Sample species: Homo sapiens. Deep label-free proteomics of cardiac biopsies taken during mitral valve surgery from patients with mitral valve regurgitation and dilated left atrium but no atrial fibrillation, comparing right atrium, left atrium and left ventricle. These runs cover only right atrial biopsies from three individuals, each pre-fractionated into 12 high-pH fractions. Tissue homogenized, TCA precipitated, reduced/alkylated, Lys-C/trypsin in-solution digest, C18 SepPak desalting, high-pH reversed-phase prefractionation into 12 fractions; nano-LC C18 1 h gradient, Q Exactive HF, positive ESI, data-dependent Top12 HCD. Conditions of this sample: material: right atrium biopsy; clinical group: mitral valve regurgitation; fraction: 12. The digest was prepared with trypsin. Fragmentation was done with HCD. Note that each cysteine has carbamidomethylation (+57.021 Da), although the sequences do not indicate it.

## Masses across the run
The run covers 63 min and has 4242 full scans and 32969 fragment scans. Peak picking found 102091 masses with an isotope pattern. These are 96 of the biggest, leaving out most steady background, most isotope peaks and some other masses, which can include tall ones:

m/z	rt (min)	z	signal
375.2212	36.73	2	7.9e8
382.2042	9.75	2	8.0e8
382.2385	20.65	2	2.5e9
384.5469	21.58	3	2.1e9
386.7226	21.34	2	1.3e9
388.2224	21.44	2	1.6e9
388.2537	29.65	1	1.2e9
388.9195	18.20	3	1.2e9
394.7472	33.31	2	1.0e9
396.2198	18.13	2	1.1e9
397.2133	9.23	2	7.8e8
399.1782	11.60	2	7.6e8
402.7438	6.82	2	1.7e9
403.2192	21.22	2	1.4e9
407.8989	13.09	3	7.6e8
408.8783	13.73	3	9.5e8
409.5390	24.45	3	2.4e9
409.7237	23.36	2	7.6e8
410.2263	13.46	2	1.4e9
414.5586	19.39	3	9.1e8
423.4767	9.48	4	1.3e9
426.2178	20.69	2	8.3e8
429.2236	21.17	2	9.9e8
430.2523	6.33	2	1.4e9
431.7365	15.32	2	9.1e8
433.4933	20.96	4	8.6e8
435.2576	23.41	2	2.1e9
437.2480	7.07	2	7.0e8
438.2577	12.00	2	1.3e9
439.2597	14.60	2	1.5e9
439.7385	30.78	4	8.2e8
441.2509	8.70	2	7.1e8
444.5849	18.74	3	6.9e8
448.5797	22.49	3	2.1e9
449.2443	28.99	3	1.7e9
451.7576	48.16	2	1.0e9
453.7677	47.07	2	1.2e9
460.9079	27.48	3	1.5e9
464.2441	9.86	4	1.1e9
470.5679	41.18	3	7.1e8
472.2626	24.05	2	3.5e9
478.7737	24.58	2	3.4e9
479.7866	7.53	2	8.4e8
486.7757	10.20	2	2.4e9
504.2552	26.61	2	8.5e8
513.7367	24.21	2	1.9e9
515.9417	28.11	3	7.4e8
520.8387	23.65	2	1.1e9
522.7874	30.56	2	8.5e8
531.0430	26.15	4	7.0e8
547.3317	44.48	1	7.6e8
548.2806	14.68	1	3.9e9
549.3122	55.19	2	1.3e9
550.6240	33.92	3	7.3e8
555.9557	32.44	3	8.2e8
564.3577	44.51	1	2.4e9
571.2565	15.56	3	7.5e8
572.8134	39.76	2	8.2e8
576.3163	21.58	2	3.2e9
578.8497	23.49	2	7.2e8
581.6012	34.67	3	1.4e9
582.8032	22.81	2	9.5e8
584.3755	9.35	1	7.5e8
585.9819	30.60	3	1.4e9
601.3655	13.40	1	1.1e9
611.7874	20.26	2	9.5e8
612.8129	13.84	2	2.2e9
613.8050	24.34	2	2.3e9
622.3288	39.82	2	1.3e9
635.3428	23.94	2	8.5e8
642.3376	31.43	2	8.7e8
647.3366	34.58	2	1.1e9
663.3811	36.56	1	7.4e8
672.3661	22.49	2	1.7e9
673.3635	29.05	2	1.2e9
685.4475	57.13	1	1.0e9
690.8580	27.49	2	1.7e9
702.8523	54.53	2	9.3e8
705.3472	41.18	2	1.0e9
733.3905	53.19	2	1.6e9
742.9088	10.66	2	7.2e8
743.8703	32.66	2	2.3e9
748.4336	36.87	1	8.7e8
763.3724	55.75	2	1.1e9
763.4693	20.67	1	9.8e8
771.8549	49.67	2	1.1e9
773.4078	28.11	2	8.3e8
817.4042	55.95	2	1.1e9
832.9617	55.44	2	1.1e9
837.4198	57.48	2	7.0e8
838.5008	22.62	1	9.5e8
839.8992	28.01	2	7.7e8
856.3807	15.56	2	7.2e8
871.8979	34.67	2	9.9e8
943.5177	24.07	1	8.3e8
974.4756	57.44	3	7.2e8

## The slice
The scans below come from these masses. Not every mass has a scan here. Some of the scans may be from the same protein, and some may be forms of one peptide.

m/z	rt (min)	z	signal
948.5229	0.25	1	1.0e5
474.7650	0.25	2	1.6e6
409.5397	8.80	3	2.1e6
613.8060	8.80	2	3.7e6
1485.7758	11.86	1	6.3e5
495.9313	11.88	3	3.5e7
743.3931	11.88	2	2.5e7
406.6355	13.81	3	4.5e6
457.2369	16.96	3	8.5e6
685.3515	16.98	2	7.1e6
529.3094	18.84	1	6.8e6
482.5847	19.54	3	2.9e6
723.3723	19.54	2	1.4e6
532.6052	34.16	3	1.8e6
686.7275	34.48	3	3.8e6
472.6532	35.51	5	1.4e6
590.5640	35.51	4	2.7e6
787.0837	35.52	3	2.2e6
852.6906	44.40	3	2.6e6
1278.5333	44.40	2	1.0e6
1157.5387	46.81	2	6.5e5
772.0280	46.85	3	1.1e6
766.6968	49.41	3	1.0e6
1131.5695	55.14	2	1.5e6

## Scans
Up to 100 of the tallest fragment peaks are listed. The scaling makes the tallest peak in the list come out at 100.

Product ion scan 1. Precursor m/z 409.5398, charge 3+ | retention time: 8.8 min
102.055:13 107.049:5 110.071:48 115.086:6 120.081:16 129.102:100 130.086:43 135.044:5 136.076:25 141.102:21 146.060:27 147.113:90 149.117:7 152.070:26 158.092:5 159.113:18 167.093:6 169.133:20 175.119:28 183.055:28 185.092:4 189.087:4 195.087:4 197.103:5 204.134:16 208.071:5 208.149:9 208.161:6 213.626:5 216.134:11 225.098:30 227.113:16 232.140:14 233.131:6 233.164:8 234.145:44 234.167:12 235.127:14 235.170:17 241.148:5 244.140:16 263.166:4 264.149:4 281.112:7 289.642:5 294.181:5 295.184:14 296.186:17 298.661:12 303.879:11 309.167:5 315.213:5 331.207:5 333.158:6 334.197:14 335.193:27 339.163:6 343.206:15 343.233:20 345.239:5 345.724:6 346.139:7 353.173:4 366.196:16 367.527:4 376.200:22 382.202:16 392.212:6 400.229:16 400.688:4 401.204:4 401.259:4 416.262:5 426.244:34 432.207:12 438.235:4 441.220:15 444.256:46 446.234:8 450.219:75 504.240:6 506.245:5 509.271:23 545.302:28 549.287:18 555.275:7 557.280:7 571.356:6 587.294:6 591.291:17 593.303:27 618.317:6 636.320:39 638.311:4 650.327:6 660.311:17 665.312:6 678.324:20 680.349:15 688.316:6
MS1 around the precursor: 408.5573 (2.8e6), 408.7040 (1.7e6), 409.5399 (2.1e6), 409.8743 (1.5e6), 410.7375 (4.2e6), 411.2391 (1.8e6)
Identified fragments: 147.113 (y1) | 234.145 (y2) | 335.193 (y3) | 450.219 (y4) | 549.287 (y5) | 636.320 (y6) | 244.140 (b2) | 343.206 (b3) | 444.256 (b4) | 591.291 (b5) | 678.324 (b6) | 129.102 (y1-18) | 130.086 (y1-17) | 216.134 (y2-18) | 432.207 (y4-18) | 227.113 (b2-17) | 426.244 (b4-18) | 213.626 (b4-18^2+) | 660.311 (b6-18) | 315.213 (a3) | 416.262 (a4) | 650.327 (a6)
Suggested sequence: SRVTM[Oxidation]SVDTSK
Assignment confidence: 99%

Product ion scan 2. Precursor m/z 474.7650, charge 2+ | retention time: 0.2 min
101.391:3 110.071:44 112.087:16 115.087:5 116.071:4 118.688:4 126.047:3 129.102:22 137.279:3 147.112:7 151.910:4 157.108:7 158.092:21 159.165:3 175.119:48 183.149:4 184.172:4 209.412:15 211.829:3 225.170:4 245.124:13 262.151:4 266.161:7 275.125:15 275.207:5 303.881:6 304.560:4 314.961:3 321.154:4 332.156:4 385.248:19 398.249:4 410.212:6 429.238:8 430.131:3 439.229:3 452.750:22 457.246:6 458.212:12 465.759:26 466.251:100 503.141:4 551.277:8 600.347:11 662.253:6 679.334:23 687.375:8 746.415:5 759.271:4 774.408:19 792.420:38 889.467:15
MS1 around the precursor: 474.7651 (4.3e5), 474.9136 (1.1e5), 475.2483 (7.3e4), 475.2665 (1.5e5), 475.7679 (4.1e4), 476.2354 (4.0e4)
Identified fragments: 175.119 (y1) | 262.151 (y2) | 551.277 (y5) | 679.334 (y6) | 792.420 (y7) | 398.249 (b3) | 600.347 (b5) | 687.375 (b6) | 774.408 (b7) | 157.108 (y1-18) | 158.092 (y1-17) | 245.124 (y2-17) | 332.156 (y3-17) | 746.415 (a7) | 465.759 (precursor-18^2+) | 466.251 (precursor-17^2+) | 112.087 (immonium R-17)
Suggested sequence: RLQTTSSR
Assignment confidence: 99%

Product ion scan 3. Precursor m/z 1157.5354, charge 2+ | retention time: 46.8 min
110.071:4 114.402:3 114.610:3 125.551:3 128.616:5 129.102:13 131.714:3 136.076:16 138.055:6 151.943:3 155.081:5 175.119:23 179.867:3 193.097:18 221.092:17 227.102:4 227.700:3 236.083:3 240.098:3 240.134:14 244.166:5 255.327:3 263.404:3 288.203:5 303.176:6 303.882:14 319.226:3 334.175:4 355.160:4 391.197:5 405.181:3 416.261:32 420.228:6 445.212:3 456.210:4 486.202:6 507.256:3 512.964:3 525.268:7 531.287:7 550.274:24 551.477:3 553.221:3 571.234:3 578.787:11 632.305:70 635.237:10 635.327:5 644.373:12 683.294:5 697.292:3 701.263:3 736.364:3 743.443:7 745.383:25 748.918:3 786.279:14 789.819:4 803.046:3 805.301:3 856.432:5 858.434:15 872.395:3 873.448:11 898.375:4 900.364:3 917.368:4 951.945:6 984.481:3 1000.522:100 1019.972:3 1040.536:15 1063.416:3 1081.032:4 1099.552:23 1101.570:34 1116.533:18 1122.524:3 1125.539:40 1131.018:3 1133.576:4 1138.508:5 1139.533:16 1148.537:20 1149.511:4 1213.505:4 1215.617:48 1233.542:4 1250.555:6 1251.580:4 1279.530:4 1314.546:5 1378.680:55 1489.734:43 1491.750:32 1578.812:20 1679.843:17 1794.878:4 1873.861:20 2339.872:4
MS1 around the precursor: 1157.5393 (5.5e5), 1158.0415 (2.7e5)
Identified fragments: 175.119 (y1) | 303.176 (y2) | 416.261 (y3) | 531.287 (y4) | 644.373 (y5) | 743.443 (y6) | 1000.522 (y8) | 1101.570 (y9) | 1215.617 (y10) | 1378.680 (y11) | 1491.750 (y12) | 1578.812 (y13) | 1679.843 (y14) | 1794.878 (y15) | 405.181 (b3) | 635.237 (b5) | 1213.505 (b10) | 1314.546 (b11) | 1019.972 (y17-18^2+) | 240.134 (b2-18) | 456.210 (b4-64) | 571.234 (b5-64) | 805.301 (b7-18) | 872.395 (b8-64) | 1149.511 (b10-64) | 1250.555 (b11-64) | 697.292 (b12-18^2+) | 1125.539 (precursor-64^2+) | 1148.537 (precursor-18^2+) | 391.197 (internal LYN) | 136.076 (immonium Y)
Suggested sequence: EKM[Oxidation]DDTSLYNTPCVLDLQR
Assignment confidence: 99%

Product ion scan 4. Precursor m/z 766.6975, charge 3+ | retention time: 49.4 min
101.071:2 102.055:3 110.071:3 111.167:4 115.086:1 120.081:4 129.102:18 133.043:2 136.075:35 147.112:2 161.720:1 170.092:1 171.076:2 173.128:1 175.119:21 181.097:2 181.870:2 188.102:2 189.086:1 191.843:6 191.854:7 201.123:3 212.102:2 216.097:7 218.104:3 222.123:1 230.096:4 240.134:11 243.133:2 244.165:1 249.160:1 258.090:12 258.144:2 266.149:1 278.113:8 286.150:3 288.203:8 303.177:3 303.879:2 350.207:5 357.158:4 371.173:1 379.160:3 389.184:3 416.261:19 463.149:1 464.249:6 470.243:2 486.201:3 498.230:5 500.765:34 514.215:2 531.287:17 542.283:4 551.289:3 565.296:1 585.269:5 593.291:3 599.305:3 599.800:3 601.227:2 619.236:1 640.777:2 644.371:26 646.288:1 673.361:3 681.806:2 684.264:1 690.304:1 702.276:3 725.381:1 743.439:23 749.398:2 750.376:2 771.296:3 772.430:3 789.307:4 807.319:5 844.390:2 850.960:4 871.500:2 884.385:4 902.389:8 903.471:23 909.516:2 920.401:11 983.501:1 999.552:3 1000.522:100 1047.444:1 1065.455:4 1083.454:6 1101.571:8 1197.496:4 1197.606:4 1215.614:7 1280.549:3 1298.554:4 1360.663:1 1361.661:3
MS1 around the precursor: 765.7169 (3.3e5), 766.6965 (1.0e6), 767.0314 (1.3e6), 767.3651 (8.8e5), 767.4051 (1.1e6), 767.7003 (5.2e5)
Compared with scan 3, this peptide measures about 15.99 Da lighter. Shared peaks include scan 3's y2, y3, y4, y5, y6, y8, y9 and y10. Moved by the same mass: scan 3's b3 to 389.184, b5 to 619.236, b10 to 1197.496, b11 to 1298.554.
Identified fragments: 175.119 (y1) | 303.177 (y2) | 416.261 (y3) | 531.287 (y4) | 266.149 (y4^2+) | 644.371 (y5) | 743.439 (y6) | 903.471 (y7) | 1000.522 (y8) | 500.765 (y8^2+) | 1101.571 (y9) | 551.289 (y9^2+) | 1215.614 (y10) | 258.144 (b2) | 389.184 (b3) | 619.236 (b5) | 807.319 (b7) | 920.401 (b8) | 1083.454 (b9) | 1197.496 (b10) | 1298.554 (b11) | 286.150 (y2-17) | 983.501 (y8-17) | 542.283 (y9-18^2+) | 1197.606 (y10-18) | 599.305 (y10-18^2+) | 599.800 (y10-17^2+) | 1360.663 (y11-18) | 1361.661 (y11-17) | 240.134 (b2-18) | 371.173 (b3-18) | 486.201 (b4-18) | 601.227 (b5-18) | 702.276 (b6-18) | 789.307 (b7-18) | 902.389 (b8-18) | 1065.455 (b9-18) | 1280.549 (b11-18) | 640.777 (b11-18^2+) | 102.055 (a1) | 171.076 (internal TS-18) | 173.128 (internal SL-28) | 188.102 (internal NT-28) | 189.086 (internal TS) | 201.123 (internal SL) | 216.097 (internal NT) | 230.096 (internal PC-28) | 258.090 (internal PC) | 278.113 (internal YN) | 357.158 (internal PCV) | 379.160 (internal YNT) | 463.149 (internal MDDT) | 470.243 (internal PCVL) | 585.269 (internal PCVLD) | 101.071 (immonium Q) | 133.043 (immonium C(cam)) | 136.075 (immonium Y)
Suggested sequence: EKMDDTSLYNTPCVLDLQR
Assignment confidence: 99%

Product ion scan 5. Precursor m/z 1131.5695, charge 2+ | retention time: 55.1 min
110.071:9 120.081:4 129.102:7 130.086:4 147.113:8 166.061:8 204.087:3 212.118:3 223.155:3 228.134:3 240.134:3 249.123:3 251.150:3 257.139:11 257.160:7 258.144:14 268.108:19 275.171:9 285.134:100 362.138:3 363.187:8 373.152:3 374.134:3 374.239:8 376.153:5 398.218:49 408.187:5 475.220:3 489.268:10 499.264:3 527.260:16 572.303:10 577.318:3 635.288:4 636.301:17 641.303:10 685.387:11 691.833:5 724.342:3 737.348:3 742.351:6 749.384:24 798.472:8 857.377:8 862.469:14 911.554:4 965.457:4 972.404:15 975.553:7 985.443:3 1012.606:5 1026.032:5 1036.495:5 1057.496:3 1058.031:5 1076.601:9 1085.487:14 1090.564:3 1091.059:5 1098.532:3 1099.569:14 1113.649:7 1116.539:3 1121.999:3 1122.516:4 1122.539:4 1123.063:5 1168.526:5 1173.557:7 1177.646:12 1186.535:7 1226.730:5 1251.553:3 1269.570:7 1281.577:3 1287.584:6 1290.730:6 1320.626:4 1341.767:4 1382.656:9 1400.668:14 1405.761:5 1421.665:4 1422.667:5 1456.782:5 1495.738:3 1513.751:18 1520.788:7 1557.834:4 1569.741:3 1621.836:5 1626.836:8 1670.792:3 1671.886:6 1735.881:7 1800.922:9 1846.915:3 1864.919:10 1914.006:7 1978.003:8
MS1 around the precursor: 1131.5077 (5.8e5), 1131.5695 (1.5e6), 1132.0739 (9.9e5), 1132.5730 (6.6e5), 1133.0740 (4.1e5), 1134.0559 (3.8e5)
Identified fragments: 147.113 (y1) | 275.171 (y2) | 374.239 (y3) | 489.268 (y4) | 636.301 (y5) | 749.384 (y6) | 862.469 (y7) | 975.553 (y8) | 1076.601 (y9) | 1177.646 (y10) | 1290.730 (y11) | 1405.761 (y12) | 1520.788 (y13) | 1621.836 (y14) | 1735.881 (y15) | 1864.919 (y16) | 1978.003 (y17) | 1058.031 (y18^2+) | 285.134 (b2) | 398.218 (b3) | 527.260 (b4) | 641.303 (b5) | 742.351 (b6) | 857.377 (b7) | 972.404 (b8) | 1085.487 (b9) | 1186.535 (b10) | 1287.584 (b11) | 1400.668 (b12) | 1513.751 (b13) | 1626.836 (b14) | 129.102 (y1-18) | 130.086 (y1-17) | 257.160 (y2-18) | 258.144 (y2-17) | 572.303 (y5-64) | 685.387 (y6-64) | 798.472 (y7-64) | 911.554 (y8-64) | 1012.606 (y9-64) | 1113.649 (y10-64) | 1226.730 (y11-64) | 1341.767 (y12-64) | 1456.782 (y13-64) | 1557.834 (y14-64) | 1671.886 (y15-64) | 1800.922 (y16-64) | 1846.915 (y16-18) | 1914.006 (y17-64) | 1026.032 (y18-64^2+) | 724.342 (b6-18) | 1168.526 (b10-18) | 1269.570 (b11-18) | 635.288 (b11-18^2+) | 1382.656 (b12-18) | 691.833 (b12-18^2+) | 1495.738 (b13-18) | 257.139 (a2) | 499.264 (a4) | 1057.496 (a9) | 1099.569 (precursor-64^2+) | 1123.063 (precursor-17^2+) | 223.155 (internal HI-28) | 228.134 (internal VQ) | 251.150 (internal HI) | 362.138 (internal M[Oxidation]DV) | 376.153 (internal IM[Oxidation]D) | 475.220 (internal IM[Oxidation]DV) | 110.071 (immonium H) | 120.081 (immonium F)
Suggested sequence: FHIENTDDLTTLIIM[Oxidation]DVQK
Assignment confidence: 99%

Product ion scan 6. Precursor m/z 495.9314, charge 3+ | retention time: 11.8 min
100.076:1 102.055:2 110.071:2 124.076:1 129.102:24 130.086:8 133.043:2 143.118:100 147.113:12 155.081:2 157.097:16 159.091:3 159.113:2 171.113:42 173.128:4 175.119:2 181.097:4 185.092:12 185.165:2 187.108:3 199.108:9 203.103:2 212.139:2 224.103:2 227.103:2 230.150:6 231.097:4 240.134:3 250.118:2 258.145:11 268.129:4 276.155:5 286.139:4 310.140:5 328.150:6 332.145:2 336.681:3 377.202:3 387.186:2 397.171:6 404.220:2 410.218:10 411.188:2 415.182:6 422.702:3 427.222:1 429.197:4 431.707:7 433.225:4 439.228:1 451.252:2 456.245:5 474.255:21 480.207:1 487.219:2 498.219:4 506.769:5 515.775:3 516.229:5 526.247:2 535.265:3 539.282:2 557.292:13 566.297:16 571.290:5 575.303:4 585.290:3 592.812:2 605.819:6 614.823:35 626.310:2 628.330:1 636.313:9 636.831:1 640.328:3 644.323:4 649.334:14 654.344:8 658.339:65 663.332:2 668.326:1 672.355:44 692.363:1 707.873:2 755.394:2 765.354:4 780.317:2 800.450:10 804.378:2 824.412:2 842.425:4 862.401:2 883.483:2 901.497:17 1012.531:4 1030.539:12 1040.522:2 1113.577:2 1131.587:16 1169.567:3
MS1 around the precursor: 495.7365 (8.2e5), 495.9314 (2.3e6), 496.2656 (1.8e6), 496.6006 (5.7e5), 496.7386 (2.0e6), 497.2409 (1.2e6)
Identified fragments: 147.113 (y1) | 276.155 (y2) | 377.202 (y3) | 474.255 (y4) | 575.303 (y5) | 672.355 (y6) | 336.681 (y6^2+) | 800.450 (y7) | 901.497 (y8) | 451.252 (y8^2+) | 1030.539 (y9) | 515.775 (y9^2+) | 1131.587 (y10) | 566.297 (y10^2+) | 614.823 (y11^2+) | 410.218 (y11^3+) | 658.339 (y12^2+) | 439.228 (y12^3+) | 707.873 (y13^2+) | 171.113 (b2) | 258.145 (b3) | 456.245 (b5) | 585.290 (b6) | 1012.531 (b10) | 506.769 (b10^2+) | 605.819 (b12^2+) | 129.102 (y1-18) | 130.086 (y1-17) | 557.292 (y5-18) | 654.344 (y6-18) | 883.483 (y8-18) | 1113.577 (y10-18) | 649.334 (y12-18^2+) | 240.134 (b3-18) | 668.326 (b7-18) | 143.118 (a2) | 230.150 (a3) | 157.097 (internal SP-28) | 159.113 (internal VS-28) | 181.097 (internal PT-18) | 185.092 (internal SP) | 187.108 (internal VS) | 199.108 (internal PT) | 203.103 (internal TE-28) | 231.097 (internal TE) | 268.129 (internal SPT-18) | 286.139 (internal SPT) | 310.140 (internal PTE-18) | 328.150 (internal PTE) | 332.145 (internal TET) | 415.182 (internal SPTE) | 429.197 (internal PTET) | 526.247 (internal PTPTE) | 102.055 (immonium E)
Suggested sequence: AVSPTETKPTPTEK
Assignment confidence: 99%

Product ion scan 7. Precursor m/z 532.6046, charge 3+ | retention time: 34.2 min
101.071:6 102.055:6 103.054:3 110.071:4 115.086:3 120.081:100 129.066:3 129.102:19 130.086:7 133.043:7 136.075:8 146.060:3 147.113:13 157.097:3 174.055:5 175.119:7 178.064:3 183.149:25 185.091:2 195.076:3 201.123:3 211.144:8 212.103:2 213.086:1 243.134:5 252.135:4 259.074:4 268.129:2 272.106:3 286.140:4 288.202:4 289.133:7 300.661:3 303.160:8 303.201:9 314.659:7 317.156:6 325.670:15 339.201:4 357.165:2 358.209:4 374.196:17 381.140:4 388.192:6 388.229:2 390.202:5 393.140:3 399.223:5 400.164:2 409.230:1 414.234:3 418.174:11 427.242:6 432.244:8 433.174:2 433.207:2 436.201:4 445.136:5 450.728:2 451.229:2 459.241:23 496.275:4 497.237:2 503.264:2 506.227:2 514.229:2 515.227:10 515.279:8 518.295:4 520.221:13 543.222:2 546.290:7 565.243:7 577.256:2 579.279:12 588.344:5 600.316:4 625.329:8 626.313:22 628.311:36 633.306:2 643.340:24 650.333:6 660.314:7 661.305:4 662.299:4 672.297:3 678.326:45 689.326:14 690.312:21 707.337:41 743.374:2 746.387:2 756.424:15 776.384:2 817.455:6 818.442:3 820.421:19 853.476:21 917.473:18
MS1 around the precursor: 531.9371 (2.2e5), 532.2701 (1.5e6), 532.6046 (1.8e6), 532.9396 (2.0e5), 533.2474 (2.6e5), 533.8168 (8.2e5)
Identified fragments: 147.113 (y1) | 303.201 (y3) | 432.244 (y4) | 579.279 (y5) | 707.337 (y6) | 820.421 (y7) | 917.473 (y8) | 459.241 (y8^2+) | 289.133 (b2) | 418.174 (b3) | 678.326 (b5) | 388.192 (b6^2+) | 129.102 (y1-18) | 130.086 (y1-17) | 414.234 (y4-18) | 515.279 (y5-64) | 643.340 (y6-64) | 689.326 (y6-18) | 690.312 (y6-17) | 756.424 (y7-64) | 853.476 (y8-64) | 427.242 (y8-64^2+) | 450.728 (y8-17^2+) | 272.106 (b2-17) | 400.164 (b3-18) | 514.229 (b4-17) | 660.314 (b5-18) | 661.305 (b5-17) | 133.043 (a1) | 650.333 (a5) | 157.097 (internal GV) | 183.149 (internal PI-28) | 211.144 (internal PI) | 243.134 (internal EL) | 268.129 (internal EGV-18) | 286.140 (internal EGV) | 339.201 (internal PIQ) | 358.209 (internal LFP) | 390.202 (internal ELF) | 433.174 (internal M[Oxidation]EGV) | 518.295 (internal KELF) | 672.297 (internal PIQM[Oxidation]EG) | 101.071 (immonium Q) | 102.055 (immonium E) | 120.081 (immonium F) | 451.229 (y8-17^2+ isotope)
Suggested sequence: CKELFPIQM[Oxidation]EGVK picked at isotope +1
Assignment confidence: 99%

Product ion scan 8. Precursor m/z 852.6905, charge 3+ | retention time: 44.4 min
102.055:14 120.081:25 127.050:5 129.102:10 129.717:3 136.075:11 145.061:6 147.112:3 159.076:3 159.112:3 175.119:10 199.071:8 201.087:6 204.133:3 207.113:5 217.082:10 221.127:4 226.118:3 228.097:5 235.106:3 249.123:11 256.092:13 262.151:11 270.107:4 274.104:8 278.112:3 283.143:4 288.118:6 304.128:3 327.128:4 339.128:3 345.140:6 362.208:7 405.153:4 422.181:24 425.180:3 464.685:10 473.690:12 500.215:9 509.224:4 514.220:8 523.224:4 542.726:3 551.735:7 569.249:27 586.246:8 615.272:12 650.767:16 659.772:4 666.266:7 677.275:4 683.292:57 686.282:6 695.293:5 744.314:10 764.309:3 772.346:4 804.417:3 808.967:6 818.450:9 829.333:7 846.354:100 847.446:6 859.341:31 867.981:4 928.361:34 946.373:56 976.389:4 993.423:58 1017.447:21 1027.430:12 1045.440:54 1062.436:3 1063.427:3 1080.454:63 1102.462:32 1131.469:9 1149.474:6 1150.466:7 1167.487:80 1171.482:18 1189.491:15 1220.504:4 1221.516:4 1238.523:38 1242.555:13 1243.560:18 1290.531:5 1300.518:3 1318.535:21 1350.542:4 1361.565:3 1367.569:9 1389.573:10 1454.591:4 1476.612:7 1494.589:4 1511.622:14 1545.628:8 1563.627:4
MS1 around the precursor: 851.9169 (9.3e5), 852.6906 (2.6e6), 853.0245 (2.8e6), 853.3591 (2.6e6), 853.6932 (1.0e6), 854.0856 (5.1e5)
Identified fragments: 175.119 (y1) | 262.151 (y2) | 422.181 (y3) | 569.249 (y4) | 683.292 (y5) | 846.354 (y6) | 993.423 (y7) | 1080.454 (y8) | 1167.487 (y9) | 1238.523 (y10) | 1367.569 (y11) | 1454.591 (y12) | 1511.622 (y13) | 615.272 (b5) | 744.314 (b6) | 859.341 (b7) | 946.373 (b8) | 473.690 (b8^2+) | 1045.440 (b9) | 523.224 (b9^2+) | 1102.462 (b10) | 551.735 (b10^2+) | 1189.491 (b11) | 1318.535 (b12) | 659.772 (b12^2+) | 1389.573 (b13) | 695.293 (b13^2+) | 1476.612 (b14) | 1563.627 (b15) | 405.153 (y3-17) | 666.266 (y5-17) | 829.333 (y6-17) | 976.389 (y7-17) | 1062.436 (y8-18) | 1063.427 (y8-17) | 1149.474 (y9-18) | 1150.466 (y9-17) | 1220.504 (y10-18) | 1350.542 (y11-17) | 1494.589 (y13-17) | 120.081 (b2-17^2+) | 928.361 (b8-18) | 464.685 (b8-18^2+) | 1027.430 (b9-18) | 514.220 (b9-18^2+) | 542.726 (b10-18^2+) | 1171.482 (b11-18) | 586.246 (b11-18^2+) | 1300.518 (b12-18) | 650.767 (b12-18^2+) | 686.282 (b13-18^2+) | 1545.628 (b15-18) | 1017.447 (a9) | 127.050 (internal GS-18) | 145.061 (internal GS) | 159.076 (internal AS) | 199.071 (internal SE-18) | 201.087 (internal EA) | 207.113 (internal SF-28) | 217.082 (internal SE) | 235.106 (internal SF) | 256.092 (internal GSE-18) | 270.107 (internal SEA-18) | 274.104 (internal GSE) | 278.112 (internal YN) | 288.118 (internal SEA) | 345.140 (internal GSEA) | 425.180 (internal FYN) | 102.055 (immonium E) | 136.075 (immonium Y) | 1221.516 (y10-18 isotope)
Suggested sequence: VREDDEDSVGSEASSFYNFCSR
Assignment confidence: 99%

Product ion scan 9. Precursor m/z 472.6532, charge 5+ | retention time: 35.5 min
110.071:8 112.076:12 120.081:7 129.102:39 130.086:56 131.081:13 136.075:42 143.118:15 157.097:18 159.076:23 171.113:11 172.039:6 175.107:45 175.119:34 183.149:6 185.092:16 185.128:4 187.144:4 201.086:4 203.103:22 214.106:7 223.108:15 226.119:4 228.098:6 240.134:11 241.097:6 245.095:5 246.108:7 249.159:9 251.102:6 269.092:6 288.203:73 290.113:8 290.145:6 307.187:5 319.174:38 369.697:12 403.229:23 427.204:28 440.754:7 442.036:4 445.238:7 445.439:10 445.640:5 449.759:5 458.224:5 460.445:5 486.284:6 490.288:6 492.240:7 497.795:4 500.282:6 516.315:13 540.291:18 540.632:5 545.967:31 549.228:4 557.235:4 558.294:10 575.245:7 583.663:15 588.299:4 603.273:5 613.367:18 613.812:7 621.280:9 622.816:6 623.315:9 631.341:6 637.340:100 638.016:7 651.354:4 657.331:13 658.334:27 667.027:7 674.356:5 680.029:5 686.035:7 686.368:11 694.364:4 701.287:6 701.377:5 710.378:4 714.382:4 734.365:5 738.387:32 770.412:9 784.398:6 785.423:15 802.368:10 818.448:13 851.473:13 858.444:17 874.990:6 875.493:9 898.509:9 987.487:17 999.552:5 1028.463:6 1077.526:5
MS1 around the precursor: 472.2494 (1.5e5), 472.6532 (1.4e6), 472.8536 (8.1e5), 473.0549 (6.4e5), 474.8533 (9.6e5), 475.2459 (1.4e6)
Identified fragments: 175.119 (y1) | 290.145 (y2) | 427.204 (y3) | 214.106 (y3^2+) | 540.291 (y4) | 637.340 (y5) | 319.174 (y5^2+) | 738.387 (y6) | 369.697 (y6^2+) | 851.473 (y7) | 490.288 (y8^2+) | 818.448 (y14^2+) | 545.967 (y14^3+) | 874.990 (y15^2+) | 583.663 (y15^3+) | 638.016 (y16^3+) | 667.027 (y17^3+) | 686.035 (y18^3+) | 203.103 (b2) | 185.092 (b2-18) | 175.107 (a2) | 228.098 (internal TGS-18) | 246.108 (internal TGS) | 110.071 (immonium H) | 136.075 (immonium Y) | 686.368 (y18^3+ isotope) | 875.493 (y15^2+ isotope)
Suggested sequence: TTTGSYIANRVTDKLTPIHDR
Assignment confidence: 99%

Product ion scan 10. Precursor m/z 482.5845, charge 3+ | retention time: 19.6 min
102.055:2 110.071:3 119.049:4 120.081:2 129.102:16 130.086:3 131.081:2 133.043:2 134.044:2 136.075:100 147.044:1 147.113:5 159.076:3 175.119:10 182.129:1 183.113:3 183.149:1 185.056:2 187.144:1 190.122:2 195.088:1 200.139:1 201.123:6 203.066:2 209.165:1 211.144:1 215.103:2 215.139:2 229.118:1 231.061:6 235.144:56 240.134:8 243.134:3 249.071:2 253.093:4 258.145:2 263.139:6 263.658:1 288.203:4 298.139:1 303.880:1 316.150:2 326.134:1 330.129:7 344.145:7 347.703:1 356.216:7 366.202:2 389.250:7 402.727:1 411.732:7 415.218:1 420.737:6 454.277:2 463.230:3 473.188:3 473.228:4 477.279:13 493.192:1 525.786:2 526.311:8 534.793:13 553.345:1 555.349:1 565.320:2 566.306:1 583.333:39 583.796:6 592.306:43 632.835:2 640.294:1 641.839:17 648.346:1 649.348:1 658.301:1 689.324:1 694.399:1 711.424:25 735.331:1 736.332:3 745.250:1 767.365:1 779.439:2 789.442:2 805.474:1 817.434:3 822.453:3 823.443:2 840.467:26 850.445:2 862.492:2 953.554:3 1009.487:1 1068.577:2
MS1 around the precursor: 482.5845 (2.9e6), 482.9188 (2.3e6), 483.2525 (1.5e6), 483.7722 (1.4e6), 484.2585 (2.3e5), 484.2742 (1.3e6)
Identified fragments: 175.119 (y1) | 288.203 (y2) | 389.250 (y3) | 526.311 (y4) | 263.658 (y4^2+) | 583.333 (y5) | 711.424 (y6) | 356.216 (y6^2+) | 840.467 (y7) | 420.737 (y7^2+) | 953.554 (y8) | 477.279 (y8^2+) | 1068.577 (y9) | 534.793 (y9^2+) | 592.306 (y10^2+) | 641.839 (y11^2+) | 263.139 (b2) | 493.192 (b4) | 565.320 (y5-18) | 566.306 (y5-17) | 694.399 (y6-17) | 347.703 (y6-17^2+) | 822.453 (y7-18) | 823.443 (y7-17) | 411.732 (y7-18^2+) | 525.786 (y9-18^2+) | 583.796 (y10-17^2+) | 632.835 (y11-18^2+) | 235.144 (a2) | 187.144 (internal TL-28) | 195.088 (internal GH) | 201.123 (internal DI-28) | 203.066 (internal DD-28) | 215.103 (internal VD) | 215.139 (internal TL) | 229.118 (internal DI) | 231.061 (internal DD) | 240.134 (internal EK-18) | 243.134 (internal IE) | 258.145 (internal EK) | 330.129 (internal VDD) | 344.145 (internal DDI) | 473.188 (internal DDIE) | 102.055 (immonium E) | 110.071 (immonium H) | 136.075 (immonium Y)
Suggested sequence: YVDDIEKGHTLR
Assignment confidence: 99%

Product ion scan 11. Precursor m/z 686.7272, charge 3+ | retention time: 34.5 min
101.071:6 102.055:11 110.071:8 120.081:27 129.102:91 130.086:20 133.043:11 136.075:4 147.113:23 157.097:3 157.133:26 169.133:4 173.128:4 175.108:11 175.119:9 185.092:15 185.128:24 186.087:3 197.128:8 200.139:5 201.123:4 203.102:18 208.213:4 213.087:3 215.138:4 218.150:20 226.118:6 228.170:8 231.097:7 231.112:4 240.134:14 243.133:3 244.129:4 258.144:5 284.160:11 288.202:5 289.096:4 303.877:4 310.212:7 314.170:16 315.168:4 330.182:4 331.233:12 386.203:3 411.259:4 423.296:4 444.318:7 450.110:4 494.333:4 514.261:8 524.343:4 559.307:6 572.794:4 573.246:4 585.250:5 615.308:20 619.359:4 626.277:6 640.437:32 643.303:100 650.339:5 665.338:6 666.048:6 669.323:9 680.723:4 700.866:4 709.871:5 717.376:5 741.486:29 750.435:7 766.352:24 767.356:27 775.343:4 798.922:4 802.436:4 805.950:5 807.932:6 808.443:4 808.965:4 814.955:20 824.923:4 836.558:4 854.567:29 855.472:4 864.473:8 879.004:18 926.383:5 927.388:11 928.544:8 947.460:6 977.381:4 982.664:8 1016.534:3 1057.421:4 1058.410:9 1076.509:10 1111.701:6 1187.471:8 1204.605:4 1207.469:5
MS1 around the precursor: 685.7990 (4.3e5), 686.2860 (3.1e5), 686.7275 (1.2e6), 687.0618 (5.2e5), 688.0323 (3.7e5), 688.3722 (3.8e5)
Identified fragments: 147.113 (y1) | 218.150 (y2) | 331.233 (y3) | 444.318 (y4) | 640.437 (y6) | 741.486 (y7) | 854.567 (y8) | 982.664 (y9) | 1111.701 (y10) | 750.435 (y14^2+) | 814.955 (y15^2+) | 879.004 (y16^2+) | 928.544 (y17^2+) | 619.359 (y17^3+) | 203.102 (b2) | 559.307 (b5) | 717.376 (b7) | 947.460 (b9) | 1076.509 (b10) | 1204.605 (b11) | 709.871 (b13^2+) | 807.932 (b15^2+) | 864.473 (b16^2+) | 129.102 (y1-18) | 130.086 (y1-17) | 200.139 (y2-18) | 201.123 (y2-17) | 836.558 (y8-18) | 805.950 (y15-18^2+) | 185.092 (b2-18) | 284.160 (b3-18) | 650.339 (b12-18^2+) | 700.866 (b13-18^2+) | 798.922 (b15-18^2+) | 855.472 (b16-18^2+) | 175.108 (a2) | 680.723 (precursor-18^3+) | 310.212 (internal PVL) | 411.259 (internal LTPV) | 423.296 (internal PVLL) | 494.333 (internal PVLLA) | 102.055 (immonium E)
Suggested sequence: TTVKESATEEKLTPVLLAK
Assignment confidence: 99%

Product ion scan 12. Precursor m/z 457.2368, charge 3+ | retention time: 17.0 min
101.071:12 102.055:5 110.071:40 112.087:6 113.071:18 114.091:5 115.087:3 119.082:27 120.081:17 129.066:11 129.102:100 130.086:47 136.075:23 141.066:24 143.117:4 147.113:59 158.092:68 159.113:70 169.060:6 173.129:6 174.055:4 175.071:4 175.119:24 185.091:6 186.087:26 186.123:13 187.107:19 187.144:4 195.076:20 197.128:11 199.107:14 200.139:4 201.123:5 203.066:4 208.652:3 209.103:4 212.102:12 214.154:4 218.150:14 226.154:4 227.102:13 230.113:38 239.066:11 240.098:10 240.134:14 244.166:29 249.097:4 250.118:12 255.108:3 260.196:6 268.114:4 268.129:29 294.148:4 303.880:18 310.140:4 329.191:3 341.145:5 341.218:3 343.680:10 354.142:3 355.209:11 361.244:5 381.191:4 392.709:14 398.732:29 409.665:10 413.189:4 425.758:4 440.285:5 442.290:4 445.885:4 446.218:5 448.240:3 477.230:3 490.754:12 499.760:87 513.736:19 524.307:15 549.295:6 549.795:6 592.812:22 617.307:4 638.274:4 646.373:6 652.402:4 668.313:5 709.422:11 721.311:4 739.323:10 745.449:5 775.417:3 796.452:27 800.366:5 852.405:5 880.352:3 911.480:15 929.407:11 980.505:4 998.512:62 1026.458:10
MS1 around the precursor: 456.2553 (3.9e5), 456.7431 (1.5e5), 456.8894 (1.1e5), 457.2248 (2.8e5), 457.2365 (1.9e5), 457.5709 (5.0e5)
Identified fragments: 147.113 (y1) | 260.196 (y2) | 361.244 (y3) | 524.307 (y4) | 652.402 (y5) | 709.422 (y6) | 796.452 (y7) | 398.732 (y7^2+) | 911.480 (y8) | 998.512 (y9) | 499.760 (y9^2+) | 549.295 (y10^2+) | 592.812 (y11^2+) | 186.087 (b2) | 129.102 (y1-18) | 130.086 (y1-17) | 980.505 (y9-18) | 490.754 (y9-18^2+) | 169.060 (b2-17) | 255.108 (b3-18) | 158.092 (a2) | 136.075 (immonium Y) | 549.795 (y10^2+ isotope)
Suggested sequence: NASVSDSGKYTIK
Assignment confidence: 99%

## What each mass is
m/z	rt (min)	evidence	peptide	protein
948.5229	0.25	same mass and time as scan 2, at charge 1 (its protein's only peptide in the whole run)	RLQTTSSR	GRAMD4 (rests on one peptide)
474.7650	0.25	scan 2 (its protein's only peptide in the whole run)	RLQTTSSR	GRAMD4 (rests on one peptide)
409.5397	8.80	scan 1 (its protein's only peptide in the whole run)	SRVTM[Oxidation]SVDTSK	IGHV4-28 (rests on one peptide)
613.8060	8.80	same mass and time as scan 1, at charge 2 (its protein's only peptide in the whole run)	SRVTM[Oxidation]SVDTSK	IGHV4-28 (rests on one peptide)
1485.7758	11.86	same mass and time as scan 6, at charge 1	AVSPTETKPTPTEK	TTN
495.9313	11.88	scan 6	AVSPTETKPTPTEK	TTN
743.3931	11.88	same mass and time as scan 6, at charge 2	AVSPTETKPTPTEK	TTN
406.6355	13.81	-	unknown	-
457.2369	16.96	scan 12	NASVSDSGKYTIK	TTN
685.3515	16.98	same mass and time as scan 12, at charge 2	NASVSDSGKYTIK	TTN
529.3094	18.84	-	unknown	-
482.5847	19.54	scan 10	YVDDIEKGHTLR	KANK2
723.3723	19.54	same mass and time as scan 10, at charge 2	YVDDIEKGHTLR	KANK2
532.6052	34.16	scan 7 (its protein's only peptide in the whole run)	CKELFPIQM[Oxidation]EGVK picked at isotope +1	TOMM40 (rests on one peptide)
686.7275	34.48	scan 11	TTVKESATEEKLTPVLLAK	DCTN2
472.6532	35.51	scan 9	TTTGSYIANRVTDKLTPIHDR	PSMB6
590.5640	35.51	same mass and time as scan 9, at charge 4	TTTGSYIANRVTDKLTPIHDR	PSMB6
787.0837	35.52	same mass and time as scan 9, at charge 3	TTTGSYIANRVTDKLTPIHDR	PSMB6
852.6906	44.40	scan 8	VREDDEDSVGSEASSFYNFCSR	STYXL2
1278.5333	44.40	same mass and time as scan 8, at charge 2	VREDDEDSVGSEASSFYNFCSR	STYXL2
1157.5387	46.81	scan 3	EKM[Oxidation]DDTSLYNTPCVLDLQR	STYXL2
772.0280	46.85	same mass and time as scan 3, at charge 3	EKM[Oxidation]DDTSLYNTPCVLDLQR	STYXL2
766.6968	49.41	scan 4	EKMDDTSLYNTPCVLDLQR	STYXL2
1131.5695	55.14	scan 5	FHIENTDDLTTLIIM[Oxidation]DVQK	TTN

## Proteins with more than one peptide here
- Scans 3, 4 and 8: 2 peptides of Serine/threonine/tyrosine-interacting-like protein 2 (STYXL2, Q5VZP5). These scans cover residues 102-120 and 515-536 of its 1158 residues.
- Scans 5, 6 and 12: 3 peptides of Titin (TTN, Q8WZ42). These scans cover residues 33622-33635, 34122-34134 and 34304-34322 of its 34350 residues.